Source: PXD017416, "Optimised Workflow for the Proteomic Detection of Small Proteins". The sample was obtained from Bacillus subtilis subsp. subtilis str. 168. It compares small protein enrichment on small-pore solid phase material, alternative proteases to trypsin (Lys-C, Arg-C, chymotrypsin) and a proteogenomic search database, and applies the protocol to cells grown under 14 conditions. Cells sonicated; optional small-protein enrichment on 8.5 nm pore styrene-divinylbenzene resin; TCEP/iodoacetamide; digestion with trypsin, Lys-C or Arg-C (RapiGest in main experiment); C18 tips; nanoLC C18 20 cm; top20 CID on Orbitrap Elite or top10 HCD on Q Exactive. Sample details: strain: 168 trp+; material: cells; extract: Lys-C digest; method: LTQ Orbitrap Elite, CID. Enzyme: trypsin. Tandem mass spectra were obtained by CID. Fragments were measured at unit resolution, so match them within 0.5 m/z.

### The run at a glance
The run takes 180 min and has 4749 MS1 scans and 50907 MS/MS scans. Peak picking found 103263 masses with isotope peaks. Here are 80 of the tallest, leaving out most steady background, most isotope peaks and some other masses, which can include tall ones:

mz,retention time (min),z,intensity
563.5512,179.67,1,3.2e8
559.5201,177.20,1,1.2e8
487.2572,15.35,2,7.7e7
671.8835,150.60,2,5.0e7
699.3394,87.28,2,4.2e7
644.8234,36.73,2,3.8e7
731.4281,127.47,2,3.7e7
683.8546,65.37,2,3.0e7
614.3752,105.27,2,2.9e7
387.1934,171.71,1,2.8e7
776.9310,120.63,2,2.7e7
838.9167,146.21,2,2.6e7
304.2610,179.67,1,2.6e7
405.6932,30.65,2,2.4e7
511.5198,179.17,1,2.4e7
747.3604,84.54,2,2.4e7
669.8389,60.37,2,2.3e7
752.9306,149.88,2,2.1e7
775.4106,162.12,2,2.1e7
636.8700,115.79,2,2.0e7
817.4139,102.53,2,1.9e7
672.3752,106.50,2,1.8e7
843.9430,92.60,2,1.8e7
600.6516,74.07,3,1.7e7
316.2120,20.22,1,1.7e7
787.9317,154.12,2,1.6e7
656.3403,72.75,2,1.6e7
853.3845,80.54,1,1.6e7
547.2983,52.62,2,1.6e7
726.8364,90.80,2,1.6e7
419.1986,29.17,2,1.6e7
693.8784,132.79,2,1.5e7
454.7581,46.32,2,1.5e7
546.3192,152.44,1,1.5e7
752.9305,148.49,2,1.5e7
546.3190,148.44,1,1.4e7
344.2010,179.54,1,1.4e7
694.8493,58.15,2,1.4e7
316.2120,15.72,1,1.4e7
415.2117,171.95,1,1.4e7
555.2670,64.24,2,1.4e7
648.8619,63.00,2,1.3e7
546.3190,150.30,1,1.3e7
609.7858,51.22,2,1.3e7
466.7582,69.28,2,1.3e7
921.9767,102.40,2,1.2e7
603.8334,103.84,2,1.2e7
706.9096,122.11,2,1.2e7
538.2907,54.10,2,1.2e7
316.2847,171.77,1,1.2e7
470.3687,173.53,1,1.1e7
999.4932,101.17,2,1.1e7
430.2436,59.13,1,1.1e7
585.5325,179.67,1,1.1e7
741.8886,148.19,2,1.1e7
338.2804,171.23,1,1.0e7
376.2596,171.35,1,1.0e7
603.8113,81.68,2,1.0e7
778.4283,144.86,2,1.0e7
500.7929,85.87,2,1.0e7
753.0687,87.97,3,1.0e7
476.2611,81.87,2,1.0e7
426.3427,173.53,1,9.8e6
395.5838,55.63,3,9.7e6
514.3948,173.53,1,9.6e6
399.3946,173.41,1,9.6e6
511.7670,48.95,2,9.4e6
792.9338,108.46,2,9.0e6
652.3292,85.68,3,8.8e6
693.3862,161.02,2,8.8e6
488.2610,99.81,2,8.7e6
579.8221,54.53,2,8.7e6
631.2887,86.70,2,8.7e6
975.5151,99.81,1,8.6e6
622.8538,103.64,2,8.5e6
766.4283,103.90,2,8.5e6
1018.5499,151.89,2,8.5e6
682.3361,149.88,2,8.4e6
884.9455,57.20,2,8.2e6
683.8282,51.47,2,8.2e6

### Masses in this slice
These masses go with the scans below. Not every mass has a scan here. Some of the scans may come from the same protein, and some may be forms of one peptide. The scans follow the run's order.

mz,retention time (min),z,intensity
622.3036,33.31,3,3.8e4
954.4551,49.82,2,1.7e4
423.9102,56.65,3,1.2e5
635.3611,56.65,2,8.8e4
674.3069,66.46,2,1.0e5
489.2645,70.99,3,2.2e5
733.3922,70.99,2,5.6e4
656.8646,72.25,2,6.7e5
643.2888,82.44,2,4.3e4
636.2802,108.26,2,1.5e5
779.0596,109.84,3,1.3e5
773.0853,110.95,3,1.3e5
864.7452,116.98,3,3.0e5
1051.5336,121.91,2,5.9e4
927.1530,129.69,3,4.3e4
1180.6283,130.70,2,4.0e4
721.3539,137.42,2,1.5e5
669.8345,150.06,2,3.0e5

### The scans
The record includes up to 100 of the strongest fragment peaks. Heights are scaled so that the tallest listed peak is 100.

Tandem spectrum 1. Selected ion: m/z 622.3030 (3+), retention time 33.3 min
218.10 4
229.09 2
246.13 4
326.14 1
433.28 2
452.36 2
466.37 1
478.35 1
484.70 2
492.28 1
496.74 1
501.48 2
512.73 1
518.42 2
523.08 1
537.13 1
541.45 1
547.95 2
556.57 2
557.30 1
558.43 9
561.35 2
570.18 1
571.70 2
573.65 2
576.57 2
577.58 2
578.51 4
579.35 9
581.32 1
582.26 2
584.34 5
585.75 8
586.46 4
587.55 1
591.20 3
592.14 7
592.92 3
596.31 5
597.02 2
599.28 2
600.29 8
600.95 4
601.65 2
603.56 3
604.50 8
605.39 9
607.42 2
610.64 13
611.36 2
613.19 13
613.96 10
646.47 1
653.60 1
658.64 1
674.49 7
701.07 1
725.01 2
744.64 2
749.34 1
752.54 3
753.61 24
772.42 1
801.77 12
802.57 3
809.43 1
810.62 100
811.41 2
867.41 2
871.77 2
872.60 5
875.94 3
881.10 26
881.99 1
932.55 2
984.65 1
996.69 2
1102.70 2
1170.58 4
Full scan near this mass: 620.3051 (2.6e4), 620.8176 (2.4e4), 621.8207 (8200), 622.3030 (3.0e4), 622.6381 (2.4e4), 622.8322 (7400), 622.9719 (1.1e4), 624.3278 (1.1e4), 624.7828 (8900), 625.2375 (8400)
Sequences that fit:
- NMNGTVGPRGEASQTFAK (99%)
Fragment matches:
810.62 y16++
753.61 y15++
801.77 y16-H2O++ or y16-NH3++
600.29 b6-NH3
596.31 y11++
246.13 b2
875.94 y17++
752.54 y7
725.01 y14++

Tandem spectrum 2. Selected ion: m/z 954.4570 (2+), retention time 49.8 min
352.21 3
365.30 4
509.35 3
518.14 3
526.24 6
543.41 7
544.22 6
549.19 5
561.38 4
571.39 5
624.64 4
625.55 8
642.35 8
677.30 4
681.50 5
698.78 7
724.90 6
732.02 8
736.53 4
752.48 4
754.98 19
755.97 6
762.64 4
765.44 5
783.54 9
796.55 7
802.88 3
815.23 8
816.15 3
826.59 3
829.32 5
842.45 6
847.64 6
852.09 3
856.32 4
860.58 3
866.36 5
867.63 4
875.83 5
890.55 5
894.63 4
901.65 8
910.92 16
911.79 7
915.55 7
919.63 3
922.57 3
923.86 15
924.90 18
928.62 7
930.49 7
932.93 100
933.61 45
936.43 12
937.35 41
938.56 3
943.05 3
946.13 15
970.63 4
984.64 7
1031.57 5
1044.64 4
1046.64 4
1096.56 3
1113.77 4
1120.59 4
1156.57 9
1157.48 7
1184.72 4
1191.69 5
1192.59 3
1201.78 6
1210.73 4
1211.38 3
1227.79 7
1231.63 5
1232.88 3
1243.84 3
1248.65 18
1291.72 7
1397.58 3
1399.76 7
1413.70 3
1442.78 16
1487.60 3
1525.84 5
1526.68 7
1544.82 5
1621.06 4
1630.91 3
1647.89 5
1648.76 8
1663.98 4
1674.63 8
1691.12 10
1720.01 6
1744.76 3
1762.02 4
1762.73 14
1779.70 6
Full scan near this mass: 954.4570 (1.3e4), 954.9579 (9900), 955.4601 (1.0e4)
Sequences that fit:
- [Carbamyl]-NMNGTVGPRGEASQTFAK (85%)
Fragment matches:
1248.65 y12
1442.78 b14
1691.12 b16
1156.57 b11
642.35 b6-H2O
1227.79 b12
543.41 b5-H2O
796.55 b8-H2O
1526.68 b15-NH3
1157.48 b11 isotope
681.50 y6
1231.63 y12-NH3
1191.69 y11
1525.84 b15-H2O
365.30 y3
752.48 y7
1762.02 b17
970.63 b9
1210.73 b12-NH3
561.38 b5
1192.59 y11 isotope

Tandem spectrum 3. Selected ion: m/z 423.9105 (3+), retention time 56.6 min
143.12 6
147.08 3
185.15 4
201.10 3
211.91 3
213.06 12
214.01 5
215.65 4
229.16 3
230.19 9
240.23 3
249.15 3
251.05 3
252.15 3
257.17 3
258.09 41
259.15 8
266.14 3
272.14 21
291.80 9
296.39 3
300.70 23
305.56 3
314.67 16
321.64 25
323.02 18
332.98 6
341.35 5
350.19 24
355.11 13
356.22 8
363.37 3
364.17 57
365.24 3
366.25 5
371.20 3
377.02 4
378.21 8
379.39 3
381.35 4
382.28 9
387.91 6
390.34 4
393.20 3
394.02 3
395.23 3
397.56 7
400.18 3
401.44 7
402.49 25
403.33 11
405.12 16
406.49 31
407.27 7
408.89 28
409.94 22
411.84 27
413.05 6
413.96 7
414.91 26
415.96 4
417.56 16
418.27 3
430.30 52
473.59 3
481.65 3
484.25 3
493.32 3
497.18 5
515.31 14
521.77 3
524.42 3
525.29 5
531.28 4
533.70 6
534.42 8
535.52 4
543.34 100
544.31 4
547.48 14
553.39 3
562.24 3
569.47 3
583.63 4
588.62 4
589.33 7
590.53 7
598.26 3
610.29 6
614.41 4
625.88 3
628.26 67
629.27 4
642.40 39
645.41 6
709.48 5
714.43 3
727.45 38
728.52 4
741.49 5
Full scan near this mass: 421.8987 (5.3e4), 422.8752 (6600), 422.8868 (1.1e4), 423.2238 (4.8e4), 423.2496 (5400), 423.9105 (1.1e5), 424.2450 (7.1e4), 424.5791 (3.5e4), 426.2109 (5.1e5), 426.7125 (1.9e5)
Sequences that fit:
- ERGGDIVLPSVK (99%)
Fragment matches:
543.34 y5
628.26 b6
364.17 b7++
430.30 y4
258.09 a2 or b5++
642.40 y6
727.45 b7
411.84 b8-H2O++
321.64 y6++
272.14 y5++
314.67 b6++
515.31 b5
382.28 b4-H2O
544.31 y5 isotope
629.27 b6 isotope
728.52 b7 isotope
147.08 y1
400.18 b4

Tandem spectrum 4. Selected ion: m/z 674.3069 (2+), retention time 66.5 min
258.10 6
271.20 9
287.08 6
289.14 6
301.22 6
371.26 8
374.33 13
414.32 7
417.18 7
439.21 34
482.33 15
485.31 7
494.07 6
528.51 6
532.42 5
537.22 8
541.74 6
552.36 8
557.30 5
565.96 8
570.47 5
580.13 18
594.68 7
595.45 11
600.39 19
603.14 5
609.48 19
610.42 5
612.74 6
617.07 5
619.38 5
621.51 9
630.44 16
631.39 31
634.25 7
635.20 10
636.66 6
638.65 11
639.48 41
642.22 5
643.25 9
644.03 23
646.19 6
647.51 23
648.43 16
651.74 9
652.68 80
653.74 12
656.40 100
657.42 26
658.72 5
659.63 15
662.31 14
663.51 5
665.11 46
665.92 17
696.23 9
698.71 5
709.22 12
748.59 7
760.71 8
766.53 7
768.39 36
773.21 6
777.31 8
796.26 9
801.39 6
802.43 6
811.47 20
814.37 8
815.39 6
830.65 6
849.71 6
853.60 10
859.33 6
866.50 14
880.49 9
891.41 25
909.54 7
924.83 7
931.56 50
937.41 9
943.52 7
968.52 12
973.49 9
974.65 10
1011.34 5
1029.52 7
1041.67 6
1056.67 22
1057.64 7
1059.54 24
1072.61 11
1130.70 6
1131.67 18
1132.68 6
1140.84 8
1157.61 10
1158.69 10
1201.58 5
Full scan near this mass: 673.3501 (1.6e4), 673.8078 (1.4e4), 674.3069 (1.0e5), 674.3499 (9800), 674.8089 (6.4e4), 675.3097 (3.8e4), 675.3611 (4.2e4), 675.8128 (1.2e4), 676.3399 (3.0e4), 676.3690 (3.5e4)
Sequences that fit:
- [Carbamyl]-SSAQYESLYEK (85%)
Fragment matches:
931.56 y7
665.11 precursor-H2O++
639.48 y5
768.39 y6
439.21 y3
891.41 b8-H2O
1059.54 y8
609.48 y10++
580.13 b5
709.22 b6
1072.61 b9
796.26 b7
271.20 b3-H2O
552.36 y4
417.18 b4
909.54 b8
1130.70 y9
289.14 b3
258.10 y2-H2O
1201.58 b10

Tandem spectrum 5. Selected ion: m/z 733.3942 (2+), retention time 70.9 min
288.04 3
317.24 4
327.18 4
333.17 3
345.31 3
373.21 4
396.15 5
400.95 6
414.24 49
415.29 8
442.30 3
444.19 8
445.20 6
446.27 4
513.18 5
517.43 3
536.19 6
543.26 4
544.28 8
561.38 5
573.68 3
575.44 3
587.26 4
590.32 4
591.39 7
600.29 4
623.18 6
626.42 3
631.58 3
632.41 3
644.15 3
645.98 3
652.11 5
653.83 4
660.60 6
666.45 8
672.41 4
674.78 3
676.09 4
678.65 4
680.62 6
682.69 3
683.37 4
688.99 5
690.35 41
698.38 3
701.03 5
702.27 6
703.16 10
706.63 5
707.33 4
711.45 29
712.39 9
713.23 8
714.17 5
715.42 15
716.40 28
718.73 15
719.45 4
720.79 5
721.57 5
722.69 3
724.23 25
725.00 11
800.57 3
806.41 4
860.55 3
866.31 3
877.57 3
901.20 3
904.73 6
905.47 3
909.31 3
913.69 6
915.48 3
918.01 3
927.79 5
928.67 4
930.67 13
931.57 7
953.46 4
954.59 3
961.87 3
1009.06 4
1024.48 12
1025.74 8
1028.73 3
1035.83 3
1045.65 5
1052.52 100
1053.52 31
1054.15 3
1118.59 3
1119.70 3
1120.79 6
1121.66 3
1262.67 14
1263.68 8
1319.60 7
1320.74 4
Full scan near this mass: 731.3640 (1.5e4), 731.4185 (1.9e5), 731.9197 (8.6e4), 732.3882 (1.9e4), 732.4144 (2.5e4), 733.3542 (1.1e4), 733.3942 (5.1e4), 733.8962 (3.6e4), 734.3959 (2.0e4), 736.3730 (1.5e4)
Sequences that fit:
- YGSIDNRFVPLGK (99%)
Fragment matches:
1052.52 b9
414.24 y4
1053.52 b9 isotope
724.23 precursor-H2O++
1262.67 b11
930.67 y8
1024.48 a9
415.29 y4 isotope
1263.68 b11 isotope
1319.60 b12
931.57 y8 isotope
536.19 b5
1045.65 y9
317.24 y3
953.46 b8
806.41 b7
1320.74 b12 isotope
954.59 b8 isotope

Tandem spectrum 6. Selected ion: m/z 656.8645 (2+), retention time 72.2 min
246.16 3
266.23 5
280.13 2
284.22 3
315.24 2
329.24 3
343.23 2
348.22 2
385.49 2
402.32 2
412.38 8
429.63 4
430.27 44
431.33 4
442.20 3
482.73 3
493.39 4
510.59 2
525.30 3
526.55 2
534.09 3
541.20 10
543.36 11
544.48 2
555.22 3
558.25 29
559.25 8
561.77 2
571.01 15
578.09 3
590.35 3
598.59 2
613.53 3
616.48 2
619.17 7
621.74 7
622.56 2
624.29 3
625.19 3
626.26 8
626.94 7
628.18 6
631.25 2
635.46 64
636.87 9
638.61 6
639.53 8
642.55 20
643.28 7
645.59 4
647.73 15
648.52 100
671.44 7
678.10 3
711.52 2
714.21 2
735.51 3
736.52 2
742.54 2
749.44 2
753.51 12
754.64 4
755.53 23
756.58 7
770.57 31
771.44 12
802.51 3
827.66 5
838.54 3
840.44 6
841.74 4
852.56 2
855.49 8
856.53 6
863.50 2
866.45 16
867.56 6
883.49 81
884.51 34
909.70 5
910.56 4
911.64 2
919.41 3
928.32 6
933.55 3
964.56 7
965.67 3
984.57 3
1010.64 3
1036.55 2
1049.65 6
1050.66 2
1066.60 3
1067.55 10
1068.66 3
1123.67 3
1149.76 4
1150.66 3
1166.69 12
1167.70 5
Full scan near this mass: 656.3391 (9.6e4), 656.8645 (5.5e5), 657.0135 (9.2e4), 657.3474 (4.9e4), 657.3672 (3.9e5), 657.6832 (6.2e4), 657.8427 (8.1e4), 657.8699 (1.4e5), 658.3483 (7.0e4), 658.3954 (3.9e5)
Relative to scan 3, this peptide measures about 43.00 Da heavier. Shared peaks include scan 3's y4, y5 and y6. Moved by the same mass: scan 3's b5 to 558.25, b6 to 671.44, b7 to 770.57.
Sequences that fit:
- [Carbamyl]-ERGGDIVLPSVK (85%)
Fragment matches:
883.49 b8
430.27 y4
884.51 b8 isotope
770.57 b7
558.25 b5
755.53 y7
642.55 y6
866.45 b8-NH3
647.73 precursor-H2O++
571.01 y11++
1166.69 b11
771.44 b7 isotope
753.51 b7-NH3
543.36 y5
541.20 b5-NH3
1067.55 b10
412.38 y4-H2O
559.25 b5 isotope
855.49 a8
671.44 b6
756.58 y7 isotope
867.56 b8-NH3 isotope
1049.65 b10-H2O
1167.70 b11 isotope
431.33 y4 isotope
754.64 b7-NH3 isotope
329.24 b2
984.57 y10
1123.67 y11-NH3
1068.66 b10 isotope
246.16 y2
315.24 y3-H2O
1050.66 b10-H2O isotope
852.56 y8-H2O
544.48 y5 isotope

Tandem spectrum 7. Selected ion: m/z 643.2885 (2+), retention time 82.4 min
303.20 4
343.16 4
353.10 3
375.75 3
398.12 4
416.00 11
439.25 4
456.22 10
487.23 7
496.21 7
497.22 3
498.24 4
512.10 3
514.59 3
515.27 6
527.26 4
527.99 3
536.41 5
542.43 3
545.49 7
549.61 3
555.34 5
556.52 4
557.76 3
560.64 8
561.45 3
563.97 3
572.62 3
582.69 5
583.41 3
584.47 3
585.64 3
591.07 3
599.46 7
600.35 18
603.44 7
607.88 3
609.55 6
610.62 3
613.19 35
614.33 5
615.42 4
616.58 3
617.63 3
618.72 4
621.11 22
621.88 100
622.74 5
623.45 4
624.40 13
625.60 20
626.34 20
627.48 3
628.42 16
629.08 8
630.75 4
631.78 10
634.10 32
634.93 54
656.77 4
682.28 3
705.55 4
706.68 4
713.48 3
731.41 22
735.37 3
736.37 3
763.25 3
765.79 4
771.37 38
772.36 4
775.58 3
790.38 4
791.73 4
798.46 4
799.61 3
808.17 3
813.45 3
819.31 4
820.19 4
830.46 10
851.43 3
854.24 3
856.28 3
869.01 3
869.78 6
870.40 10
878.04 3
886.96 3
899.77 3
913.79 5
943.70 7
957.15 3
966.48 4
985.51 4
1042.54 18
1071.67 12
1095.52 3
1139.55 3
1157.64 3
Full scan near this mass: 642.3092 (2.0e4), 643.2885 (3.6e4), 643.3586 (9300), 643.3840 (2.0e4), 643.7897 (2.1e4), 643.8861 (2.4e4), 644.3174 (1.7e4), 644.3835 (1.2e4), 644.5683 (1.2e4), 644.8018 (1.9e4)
Sequences that fit:
- [Carbamidomethyl]-ADGDVFQDFSK (60%)
- AD[Carbamidomethyl]GDVFQDFSK (10%)
Fragment matches under the best match:
771.37 y6
634.10 precursor-H2O++
1042.54 y9
624.40 y5
416.00 b4
870.40 y7
496.21 y4
515.27 b5
985.51 y8
790.38 b7
398.12 b4-H2O

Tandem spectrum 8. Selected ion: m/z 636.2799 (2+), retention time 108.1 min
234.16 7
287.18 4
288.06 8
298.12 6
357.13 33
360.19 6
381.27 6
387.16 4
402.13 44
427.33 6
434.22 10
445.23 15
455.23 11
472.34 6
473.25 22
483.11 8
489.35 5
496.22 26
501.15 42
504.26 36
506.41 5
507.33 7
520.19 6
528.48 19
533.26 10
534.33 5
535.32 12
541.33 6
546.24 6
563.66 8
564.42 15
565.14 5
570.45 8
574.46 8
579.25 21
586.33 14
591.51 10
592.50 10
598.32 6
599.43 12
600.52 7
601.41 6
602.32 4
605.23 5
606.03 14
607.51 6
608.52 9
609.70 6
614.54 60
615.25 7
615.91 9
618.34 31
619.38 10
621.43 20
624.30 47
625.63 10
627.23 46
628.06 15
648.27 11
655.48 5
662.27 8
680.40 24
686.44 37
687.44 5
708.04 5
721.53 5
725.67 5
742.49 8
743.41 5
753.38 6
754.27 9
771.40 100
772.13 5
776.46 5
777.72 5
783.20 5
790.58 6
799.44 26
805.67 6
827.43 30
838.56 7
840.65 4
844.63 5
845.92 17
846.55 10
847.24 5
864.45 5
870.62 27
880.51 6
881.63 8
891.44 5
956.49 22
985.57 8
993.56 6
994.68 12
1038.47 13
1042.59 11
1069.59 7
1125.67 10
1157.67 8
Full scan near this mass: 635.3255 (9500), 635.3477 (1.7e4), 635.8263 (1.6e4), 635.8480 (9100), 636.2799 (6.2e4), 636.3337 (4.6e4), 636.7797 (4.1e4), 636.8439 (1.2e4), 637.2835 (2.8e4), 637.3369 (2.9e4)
Sequences that fit:
- [Carbamyl]-ADGDVFQDFSK (90%)
Fragment matches:
771.40 y6
624.30 y5
627.23 precursor-H2O++
402.13 b4
501.15 b5
496.22 y4
473.25 a5
579.25 y10++
1038.47 b9
648.27 b6
1042.59 y9
985.57 y8
483.11 b5-H2O
234.16 y2
381.27 y3
753.38 y6-H2O
891.44 b8
776.46 b7
287.18 b3

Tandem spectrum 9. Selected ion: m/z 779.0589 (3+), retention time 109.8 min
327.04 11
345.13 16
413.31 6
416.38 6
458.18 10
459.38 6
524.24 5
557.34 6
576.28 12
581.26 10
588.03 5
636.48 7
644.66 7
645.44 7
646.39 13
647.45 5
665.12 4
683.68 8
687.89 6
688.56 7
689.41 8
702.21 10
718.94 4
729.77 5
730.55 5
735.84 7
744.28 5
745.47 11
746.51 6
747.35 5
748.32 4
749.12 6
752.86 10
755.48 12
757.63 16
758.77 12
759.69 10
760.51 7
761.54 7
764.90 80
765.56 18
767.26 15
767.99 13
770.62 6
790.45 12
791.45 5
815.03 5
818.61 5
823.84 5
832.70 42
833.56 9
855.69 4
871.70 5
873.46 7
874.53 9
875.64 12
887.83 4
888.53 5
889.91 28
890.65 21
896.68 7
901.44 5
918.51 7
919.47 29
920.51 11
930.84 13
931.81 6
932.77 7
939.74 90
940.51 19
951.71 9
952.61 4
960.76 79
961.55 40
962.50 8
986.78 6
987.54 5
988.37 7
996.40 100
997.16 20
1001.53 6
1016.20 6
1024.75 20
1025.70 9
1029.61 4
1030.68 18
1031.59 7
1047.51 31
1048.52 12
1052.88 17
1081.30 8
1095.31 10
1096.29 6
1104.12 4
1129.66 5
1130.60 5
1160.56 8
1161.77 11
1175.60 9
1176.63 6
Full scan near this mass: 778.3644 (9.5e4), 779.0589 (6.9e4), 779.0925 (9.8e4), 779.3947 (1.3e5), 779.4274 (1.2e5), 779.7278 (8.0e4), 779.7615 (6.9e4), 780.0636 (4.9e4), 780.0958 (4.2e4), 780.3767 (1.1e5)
Sequences that fit:
- [Carbamyl]-MIKPIEYEQLQETLYHEK (85%)
Fragment matches:
960.76 y15++
1047.51 y8 or b8
919.47 y7
1024.75 y16++
1030.68 b16++
345.13 y5++
576.28 y4
755.48 b6
790.45 y6
920.51 y7 isotope
1095.31 b17++
581.26 y9++
1175.60 b9
683.68 y16+++
689.41 y5
1081.30 y17++
1160.56 y9
918.51 b7
416.38 b3
1176.63 b9 isotope
413.31 y3
791.45 y6 isotope

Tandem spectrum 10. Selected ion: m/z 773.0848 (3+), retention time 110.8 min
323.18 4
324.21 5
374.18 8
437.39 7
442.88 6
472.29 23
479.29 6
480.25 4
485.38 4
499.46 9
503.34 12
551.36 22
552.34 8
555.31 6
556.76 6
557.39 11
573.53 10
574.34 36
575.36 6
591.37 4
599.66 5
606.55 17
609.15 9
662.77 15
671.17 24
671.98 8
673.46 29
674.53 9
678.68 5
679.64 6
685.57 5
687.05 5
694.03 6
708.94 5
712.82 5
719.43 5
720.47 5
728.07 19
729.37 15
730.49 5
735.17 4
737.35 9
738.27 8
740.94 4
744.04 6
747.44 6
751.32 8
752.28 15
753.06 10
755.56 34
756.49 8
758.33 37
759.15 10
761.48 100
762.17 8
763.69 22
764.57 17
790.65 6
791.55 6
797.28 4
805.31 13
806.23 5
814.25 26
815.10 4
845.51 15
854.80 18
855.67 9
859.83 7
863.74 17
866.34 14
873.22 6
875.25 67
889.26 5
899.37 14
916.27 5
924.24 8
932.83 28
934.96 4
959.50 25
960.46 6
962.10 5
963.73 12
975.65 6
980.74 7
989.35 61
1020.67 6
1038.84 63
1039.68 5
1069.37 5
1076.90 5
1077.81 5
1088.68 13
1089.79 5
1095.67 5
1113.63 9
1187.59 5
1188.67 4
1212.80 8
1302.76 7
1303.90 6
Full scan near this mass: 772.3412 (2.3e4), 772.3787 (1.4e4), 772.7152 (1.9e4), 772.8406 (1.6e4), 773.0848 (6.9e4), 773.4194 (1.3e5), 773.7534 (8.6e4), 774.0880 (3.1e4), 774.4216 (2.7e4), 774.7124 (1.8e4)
Sequences that fit:
- QLVLDPVHIDVENATVAENIK (99%)
Fragment matches:
875.25 y16++
1038.84 y19++
989.35 y18++
574.34 y5
673.46 y6
932.83 y17++
959.50 y9
551.36 b5-H2O or y15+++
728.07 b13-H2O++
606.55 b11-H2O++
845.51 y8
1088.68 y10
963.73 b18-H2O++
503.34 y4
737.35 b13++ or a7
674.53 y6 isotope
374.18 y3
1302.76 y12
575.36 y5 isotope
1303.90 y12 isotope
960.46 y9 isotope
747.44 b7-H2O
1187.59 y11
324.21 b3-NH3
1089.79 y10 isotope
485.38 y4-H2O
1188.67 y11 isotope
323.18 b3-H2O

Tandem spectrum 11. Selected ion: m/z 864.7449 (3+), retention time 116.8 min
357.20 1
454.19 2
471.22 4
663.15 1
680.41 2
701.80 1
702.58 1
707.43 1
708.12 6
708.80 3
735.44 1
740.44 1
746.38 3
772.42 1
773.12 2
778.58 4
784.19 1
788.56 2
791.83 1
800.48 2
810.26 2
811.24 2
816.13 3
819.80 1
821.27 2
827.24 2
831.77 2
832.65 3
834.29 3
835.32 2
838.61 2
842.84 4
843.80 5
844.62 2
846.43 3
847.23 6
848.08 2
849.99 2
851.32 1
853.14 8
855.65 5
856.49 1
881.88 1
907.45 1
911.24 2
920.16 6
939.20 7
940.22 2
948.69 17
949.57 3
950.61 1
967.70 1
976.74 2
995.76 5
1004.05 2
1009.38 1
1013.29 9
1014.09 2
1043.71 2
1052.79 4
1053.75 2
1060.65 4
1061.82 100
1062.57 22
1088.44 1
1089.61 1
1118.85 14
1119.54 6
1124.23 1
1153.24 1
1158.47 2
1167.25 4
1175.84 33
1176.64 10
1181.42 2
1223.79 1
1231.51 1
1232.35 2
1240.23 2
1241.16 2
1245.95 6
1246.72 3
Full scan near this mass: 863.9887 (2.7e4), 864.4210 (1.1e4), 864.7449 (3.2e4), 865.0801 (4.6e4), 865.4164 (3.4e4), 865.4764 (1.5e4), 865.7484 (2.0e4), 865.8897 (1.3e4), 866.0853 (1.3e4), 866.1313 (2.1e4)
Sequences that fit:
- IENNPEGEEEEELINFGRQFAK (99%)
Fragment matches:
1061.82 y18++
1175.84 y20++
1062.57 y9-H2O
948.69 y16++
1118.85 y19++
1013.29 y17++
853.14 y7
920.16 y15++
855.65 y14++
471.22 b4

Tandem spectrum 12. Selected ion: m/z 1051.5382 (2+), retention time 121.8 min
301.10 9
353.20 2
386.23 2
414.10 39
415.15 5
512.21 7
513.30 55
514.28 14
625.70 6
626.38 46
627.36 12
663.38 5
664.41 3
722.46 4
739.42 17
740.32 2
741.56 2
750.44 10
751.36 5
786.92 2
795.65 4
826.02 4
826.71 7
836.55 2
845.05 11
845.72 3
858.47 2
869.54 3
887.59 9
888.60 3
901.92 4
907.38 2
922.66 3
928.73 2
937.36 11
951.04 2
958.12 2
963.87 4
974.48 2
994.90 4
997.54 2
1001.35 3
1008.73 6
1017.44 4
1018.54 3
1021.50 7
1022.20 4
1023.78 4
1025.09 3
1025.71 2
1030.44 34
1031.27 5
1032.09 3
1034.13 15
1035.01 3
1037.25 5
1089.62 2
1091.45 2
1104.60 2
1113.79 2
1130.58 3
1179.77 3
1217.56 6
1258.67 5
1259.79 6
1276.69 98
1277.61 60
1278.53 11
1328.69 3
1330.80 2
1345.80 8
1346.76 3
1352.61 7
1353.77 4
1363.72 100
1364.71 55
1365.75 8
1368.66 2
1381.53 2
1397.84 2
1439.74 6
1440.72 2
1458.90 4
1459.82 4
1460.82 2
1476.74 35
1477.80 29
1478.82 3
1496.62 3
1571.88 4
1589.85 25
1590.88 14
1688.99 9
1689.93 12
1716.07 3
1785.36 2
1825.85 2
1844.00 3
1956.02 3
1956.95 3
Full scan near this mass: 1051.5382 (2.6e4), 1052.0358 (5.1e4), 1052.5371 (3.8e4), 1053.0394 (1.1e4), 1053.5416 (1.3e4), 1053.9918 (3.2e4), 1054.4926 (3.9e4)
Sequences that fit:
- [Carbamyl]-ADAIVLLSPEYHSGMSGALK (60%)
- [Carbamyl]-ADAIVLISPEYHSGMSGALK (30%)
Fragment matches under the best match:
1363.72 y13
1276.69 y12
1277.61 y12 isotope
1364.71 y13 isotope
513.30 b5
626.38 b6
414.10 b4
1476.74 y14
1477.80 y14 isotope
1589.85 y15
739.42 b7
514.28 b5 isotope
1590.88 y15 isotope
627.36 b6 isotope
937.36 y18++
845.05 y16++
750.44 y8
1688.99 y16
301.10 b3
887.59 y9
1352.61 b12
1439.74 b13
415.15 b4 isotope
751.36 y8 isotope
1258.67 y12-H2O
663.38 y7
1571.88 y15-H2O
1353.77 b12 isotope
1956.02 b19
1956.95 b19 isotope
888.60 y9 isotope
664.41 y7 isotope
869.54 y9-H2O
740.32 b7 isotope
386.23 a4
1440.72 b13 isotope

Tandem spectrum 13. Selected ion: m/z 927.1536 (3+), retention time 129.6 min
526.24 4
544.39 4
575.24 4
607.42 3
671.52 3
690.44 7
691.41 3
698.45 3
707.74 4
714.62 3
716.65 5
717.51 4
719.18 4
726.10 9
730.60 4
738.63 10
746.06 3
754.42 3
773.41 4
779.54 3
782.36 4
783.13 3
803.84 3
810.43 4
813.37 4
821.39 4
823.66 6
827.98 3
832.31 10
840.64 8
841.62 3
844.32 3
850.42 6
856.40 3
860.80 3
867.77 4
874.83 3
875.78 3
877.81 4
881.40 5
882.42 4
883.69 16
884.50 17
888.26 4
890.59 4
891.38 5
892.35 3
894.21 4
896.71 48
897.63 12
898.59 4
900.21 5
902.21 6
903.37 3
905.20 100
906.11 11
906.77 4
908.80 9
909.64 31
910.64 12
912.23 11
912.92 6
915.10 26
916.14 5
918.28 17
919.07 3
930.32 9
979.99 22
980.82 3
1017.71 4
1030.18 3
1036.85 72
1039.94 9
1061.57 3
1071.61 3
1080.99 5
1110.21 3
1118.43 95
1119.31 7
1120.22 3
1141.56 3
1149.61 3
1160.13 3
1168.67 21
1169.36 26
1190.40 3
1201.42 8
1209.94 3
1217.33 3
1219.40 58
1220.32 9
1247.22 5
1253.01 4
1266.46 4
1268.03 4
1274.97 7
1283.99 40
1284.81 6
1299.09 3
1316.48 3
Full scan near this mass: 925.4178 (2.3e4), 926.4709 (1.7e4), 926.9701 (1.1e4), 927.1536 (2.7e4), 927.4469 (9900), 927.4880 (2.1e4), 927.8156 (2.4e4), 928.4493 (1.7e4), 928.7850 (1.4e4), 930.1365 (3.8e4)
Sequences that fit:
- VLETTYNVPVVLWDERLTTMAAEK with an M+1 precursor (99%)
Fragment matches:
1118.43 y19++
1036.85 y18++
1219.40 y21++
1283.99 y22++
979.99 y17++
1168.67 y20++
832.31 y14++
930.32 y16++
726.10 y12++
544.39 b5
821.39 b7
1149.61 y10

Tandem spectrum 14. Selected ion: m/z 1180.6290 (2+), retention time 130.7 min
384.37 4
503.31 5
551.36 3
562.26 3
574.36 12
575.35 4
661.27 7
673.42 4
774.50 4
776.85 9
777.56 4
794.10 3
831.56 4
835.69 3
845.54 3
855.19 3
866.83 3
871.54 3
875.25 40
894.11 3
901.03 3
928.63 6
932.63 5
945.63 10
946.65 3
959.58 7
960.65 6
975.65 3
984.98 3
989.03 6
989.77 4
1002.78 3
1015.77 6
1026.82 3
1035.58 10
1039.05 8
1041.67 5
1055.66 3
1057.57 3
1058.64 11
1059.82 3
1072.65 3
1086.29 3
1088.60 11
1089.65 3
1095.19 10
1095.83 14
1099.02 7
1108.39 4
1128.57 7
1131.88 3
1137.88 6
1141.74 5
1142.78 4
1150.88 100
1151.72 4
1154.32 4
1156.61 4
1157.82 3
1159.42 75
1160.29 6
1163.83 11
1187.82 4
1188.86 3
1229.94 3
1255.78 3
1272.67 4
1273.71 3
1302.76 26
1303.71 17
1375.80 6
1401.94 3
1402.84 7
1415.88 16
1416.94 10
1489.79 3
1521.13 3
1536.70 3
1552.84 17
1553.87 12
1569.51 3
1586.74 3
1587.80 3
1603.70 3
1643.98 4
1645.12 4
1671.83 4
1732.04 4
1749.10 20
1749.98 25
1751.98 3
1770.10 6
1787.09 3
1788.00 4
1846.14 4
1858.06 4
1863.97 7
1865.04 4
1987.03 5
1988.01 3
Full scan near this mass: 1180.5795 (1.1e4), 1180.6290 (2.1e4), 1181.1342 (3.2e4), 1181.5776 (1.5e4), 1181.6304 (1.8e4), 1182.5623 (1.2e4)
Against scan 10, the neutral mass is about 43.01 Da heavier. Shared peaks include that scan's y9, y10, y11, y12, y16++, y17++, y18++ and y19++.
Sequences that fit:
- [Carbamyl]-QLVLDPVHIDVENATVAENIK (85%)
Fragment matches:
875.25 y16++
1302.76 y12
1749.98 y16 isotope
1749.10 y16
1303.71 y12 isotope
1552.84 y14
1415.88 y13
1553.87 y14 isotope
574.36 y5
1088.60 y10
1058.64 b9
1416.94 y13 isotope
945.63 b8
1095.19 y20++
776.85 y14++
1039.05 y19++
1863.97 y17
959.58 y9
989.03 y18++
928.63 b8-NH3
932.63 y17++
503.31 y4
1041.67 b9-NH3
1987.03 b18
1187.82 y11
1156.61 b10-NH3
575.35 y5 isotope
1272.67 b11
384.37 b3
774.50 y7
1858.06 b17
673.42 y6
1865.04 y17 isotope
1788.00 b16 isotope
1188.86 y11 isotope
1988.01 b18 isotope
845.54 y8
1273.71 b11 isotope
946.65 b8 isotope
1059.82 b9 isotope
1255.78 b11-NH3
1089.65 y10 isotope
1787.09 b16

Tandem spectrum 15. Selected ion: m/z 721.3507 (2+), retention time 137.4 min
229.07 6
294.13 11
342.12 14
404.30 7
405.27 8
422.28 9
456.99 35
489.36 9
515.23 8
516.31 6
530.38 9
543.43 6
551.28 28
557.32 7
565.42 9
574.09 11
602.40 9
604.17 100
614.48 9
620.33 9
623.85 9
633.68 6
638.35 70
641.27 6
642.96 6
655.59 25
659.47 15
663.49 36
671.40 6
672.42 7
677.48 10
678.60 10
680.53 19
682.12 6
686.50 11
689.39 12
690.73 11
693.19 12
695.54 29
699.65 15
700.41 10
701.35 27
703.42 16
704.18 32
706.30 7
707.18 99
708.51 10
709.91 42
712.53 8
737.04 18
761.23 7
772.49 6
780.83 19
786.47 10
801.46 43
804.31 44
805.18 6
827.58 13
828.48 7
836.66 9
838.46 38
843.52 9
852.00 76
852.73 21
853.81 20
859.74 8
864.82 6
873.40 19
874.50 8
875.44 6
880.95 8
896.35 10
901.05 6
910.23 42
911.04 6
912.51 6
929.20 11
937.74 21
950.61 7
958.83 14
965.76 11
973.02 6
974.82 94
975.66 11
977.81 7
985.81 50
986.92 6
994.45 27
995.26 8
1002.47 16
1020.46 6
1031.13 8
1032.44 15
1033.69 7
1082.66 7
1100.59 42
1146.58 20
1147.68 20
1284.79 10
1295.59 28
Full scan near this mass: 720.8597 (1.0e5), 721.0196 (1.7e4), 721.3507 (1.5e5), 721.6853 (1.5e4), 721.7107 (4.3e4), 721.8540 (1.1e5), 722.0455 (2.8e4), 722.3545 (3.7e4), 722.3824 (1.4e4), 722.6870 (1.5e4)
Sequences that fit:
- [Carbamyl]-NALDFLSSEQFK (90%)
Fragment matches:
604.17 b5
638.35 y5
985.81 y8
804.31 b7
1100.59 y9
838.46 y7
456.99 b4
1295.59 b11
551.28 y4
873.40 b8-H2O
1002.47 b9-H2O
342.12 b3
294.13 y2
1284.79 y11
786.47 b7-H2O
620.33 y5-H2O
422.28 y3
874.50 b8-H2O isotope
712.53 precursor-H2O++
405.27 y3-NH3
404.30 y3-H2O
1082.66 y9-H2O
1020.46 b9
986.92 y8 isotope
229.07 b2
642.96 y11++
805.18 b7 isotope

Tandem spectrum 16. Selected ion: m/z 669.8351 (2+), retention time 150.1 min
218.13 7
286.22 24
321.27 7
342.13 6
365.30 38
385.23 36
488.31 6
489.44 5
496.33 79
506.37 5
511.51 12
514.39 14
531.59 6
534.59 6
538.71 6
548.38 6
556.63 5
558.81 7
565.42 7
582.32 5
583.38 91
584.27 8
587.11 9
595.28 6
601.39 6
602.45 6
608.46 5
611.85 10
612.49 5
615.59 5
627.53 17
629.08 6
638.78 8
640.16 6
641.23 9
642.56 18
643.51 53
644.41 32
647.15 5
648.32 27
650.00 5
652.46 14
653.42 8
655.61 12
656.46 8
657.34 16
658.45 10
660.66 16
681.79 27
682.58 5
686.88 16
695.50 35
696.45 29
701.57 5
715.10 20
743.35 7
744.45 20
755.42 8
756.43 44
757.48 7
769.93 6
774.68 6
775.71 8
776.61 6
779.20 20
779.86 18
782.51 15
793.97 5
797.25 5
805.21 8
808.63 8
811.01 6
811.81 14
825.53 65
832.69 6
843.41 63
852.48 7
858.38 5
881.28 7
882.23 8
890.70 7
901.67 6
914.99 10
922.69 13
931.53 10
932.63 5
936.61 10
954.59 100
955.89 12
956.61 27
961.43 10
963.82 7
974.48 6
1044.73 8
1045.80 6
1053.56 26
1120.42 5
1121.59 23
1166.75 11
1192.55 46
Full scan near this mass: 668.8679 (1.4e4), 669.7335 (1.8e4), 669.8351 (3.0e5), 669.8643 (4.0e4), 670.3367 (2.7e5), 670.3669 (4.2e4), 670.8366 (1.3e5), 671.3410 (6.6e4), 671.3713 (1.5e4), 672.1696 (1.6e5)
Sequences that fit:
- [Carbamyl]-ELVEELSMFAK (90%)
Fragment matches:
954.59 y8
583.38 y5
496.33 y4
825.53 y7
843.41 b7
643.51 b5
1192.55 b10
756.43 b6
365.30 y3
385.23 b3
696.45 y6
1053.56 y9
286.22 b2
1121.59 b9
514.39 b4
1166.75 y10
584.27 y5 isotope
218.13 y2
757.48 b6 isotope
565.42 y5-H2O
974.48 b8

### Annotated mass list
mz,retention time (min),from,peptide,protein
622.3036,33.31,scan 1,NMNGTVGPRGEASQTFAK,yrrK
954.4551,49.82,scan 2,[Carbamyl]-NMNGTVGPRGEASQTFAK,yrrK
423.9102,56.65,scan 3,ERGGDIVLPSVK,ykuP
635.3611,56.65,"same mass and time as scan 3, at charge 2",ERGGDIVLPSVK,ykuP
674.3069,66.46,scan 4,[Carbamyl]-SSAQYESLYEK,ymfH
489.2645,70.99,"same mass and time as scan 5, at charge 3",YGSIDNRFVPLGK,ymfH
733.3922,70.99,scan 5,YGSIDNRFVPLGK,ymfH
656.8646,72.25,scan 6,[Carbamyl]-ERGGDIVLPSVK,ykuP
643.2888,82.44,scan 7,[Carbamidomethyl]-ADGDVFQDFSK (uncertain),"ymfH, if the peptide is right"
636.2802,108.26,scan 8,[Carbamyl]-ADGDVFQDFSK,ymfH
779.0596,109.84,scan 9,[Carbamyl]-MIKPIEYEQLQETLYHEK,ymfH
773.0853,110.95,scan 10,QLVLDPVHIDVENATVAENIK,azr
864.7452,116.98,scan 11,IENNPEGEEEEELINFGRQFAK,ykuP
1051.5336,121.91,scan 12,[Carbamyl]-ADAIVLLSPEYHSGMSGALK (I or L uncertain),azr
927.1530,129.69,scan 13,VLETTYNVPVVLWDERLTTMAAEK with an M+1 precursor,yrrK
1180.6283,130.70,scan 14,[Carbamyl]-QLVLDPVHIDVENATVAENIK,azr
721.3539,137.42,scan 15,[Carbamyl]-NALDFLSSEQFK,azr
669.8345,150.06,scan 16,[Carbamyl]-ELVEELSMFAK,azr

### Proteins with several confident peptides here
- Scans 1, 2 and 13: 2 peptides of Putative pre-16S rRNA nuclease (yrrK, O34634). These scans cover residues 64-105 of its 138 residues.
- Scans 3, 6 and 11: 2 peptides of Probable flavodoxin 2 (ykuP, O34589). These scans cover residues 112-145 of its 151 residues.
- Scans 4, 5, 8 and 9: 4 peptides of Uncharacterized zinc protease YmfH (ymfH, O31766). These scans cover residues 1-18, 44-56, 78-88 and 294-304 of its 428 residues. Scan 7 may belong here too.
- Scans 10, 12, 14, 15 and 16: 4 peptides of FMN-dependent NADPH-azoreductase (azr, O07529). These scans cover residues 64-95, 133-153 and 158-168 of its 174 residues.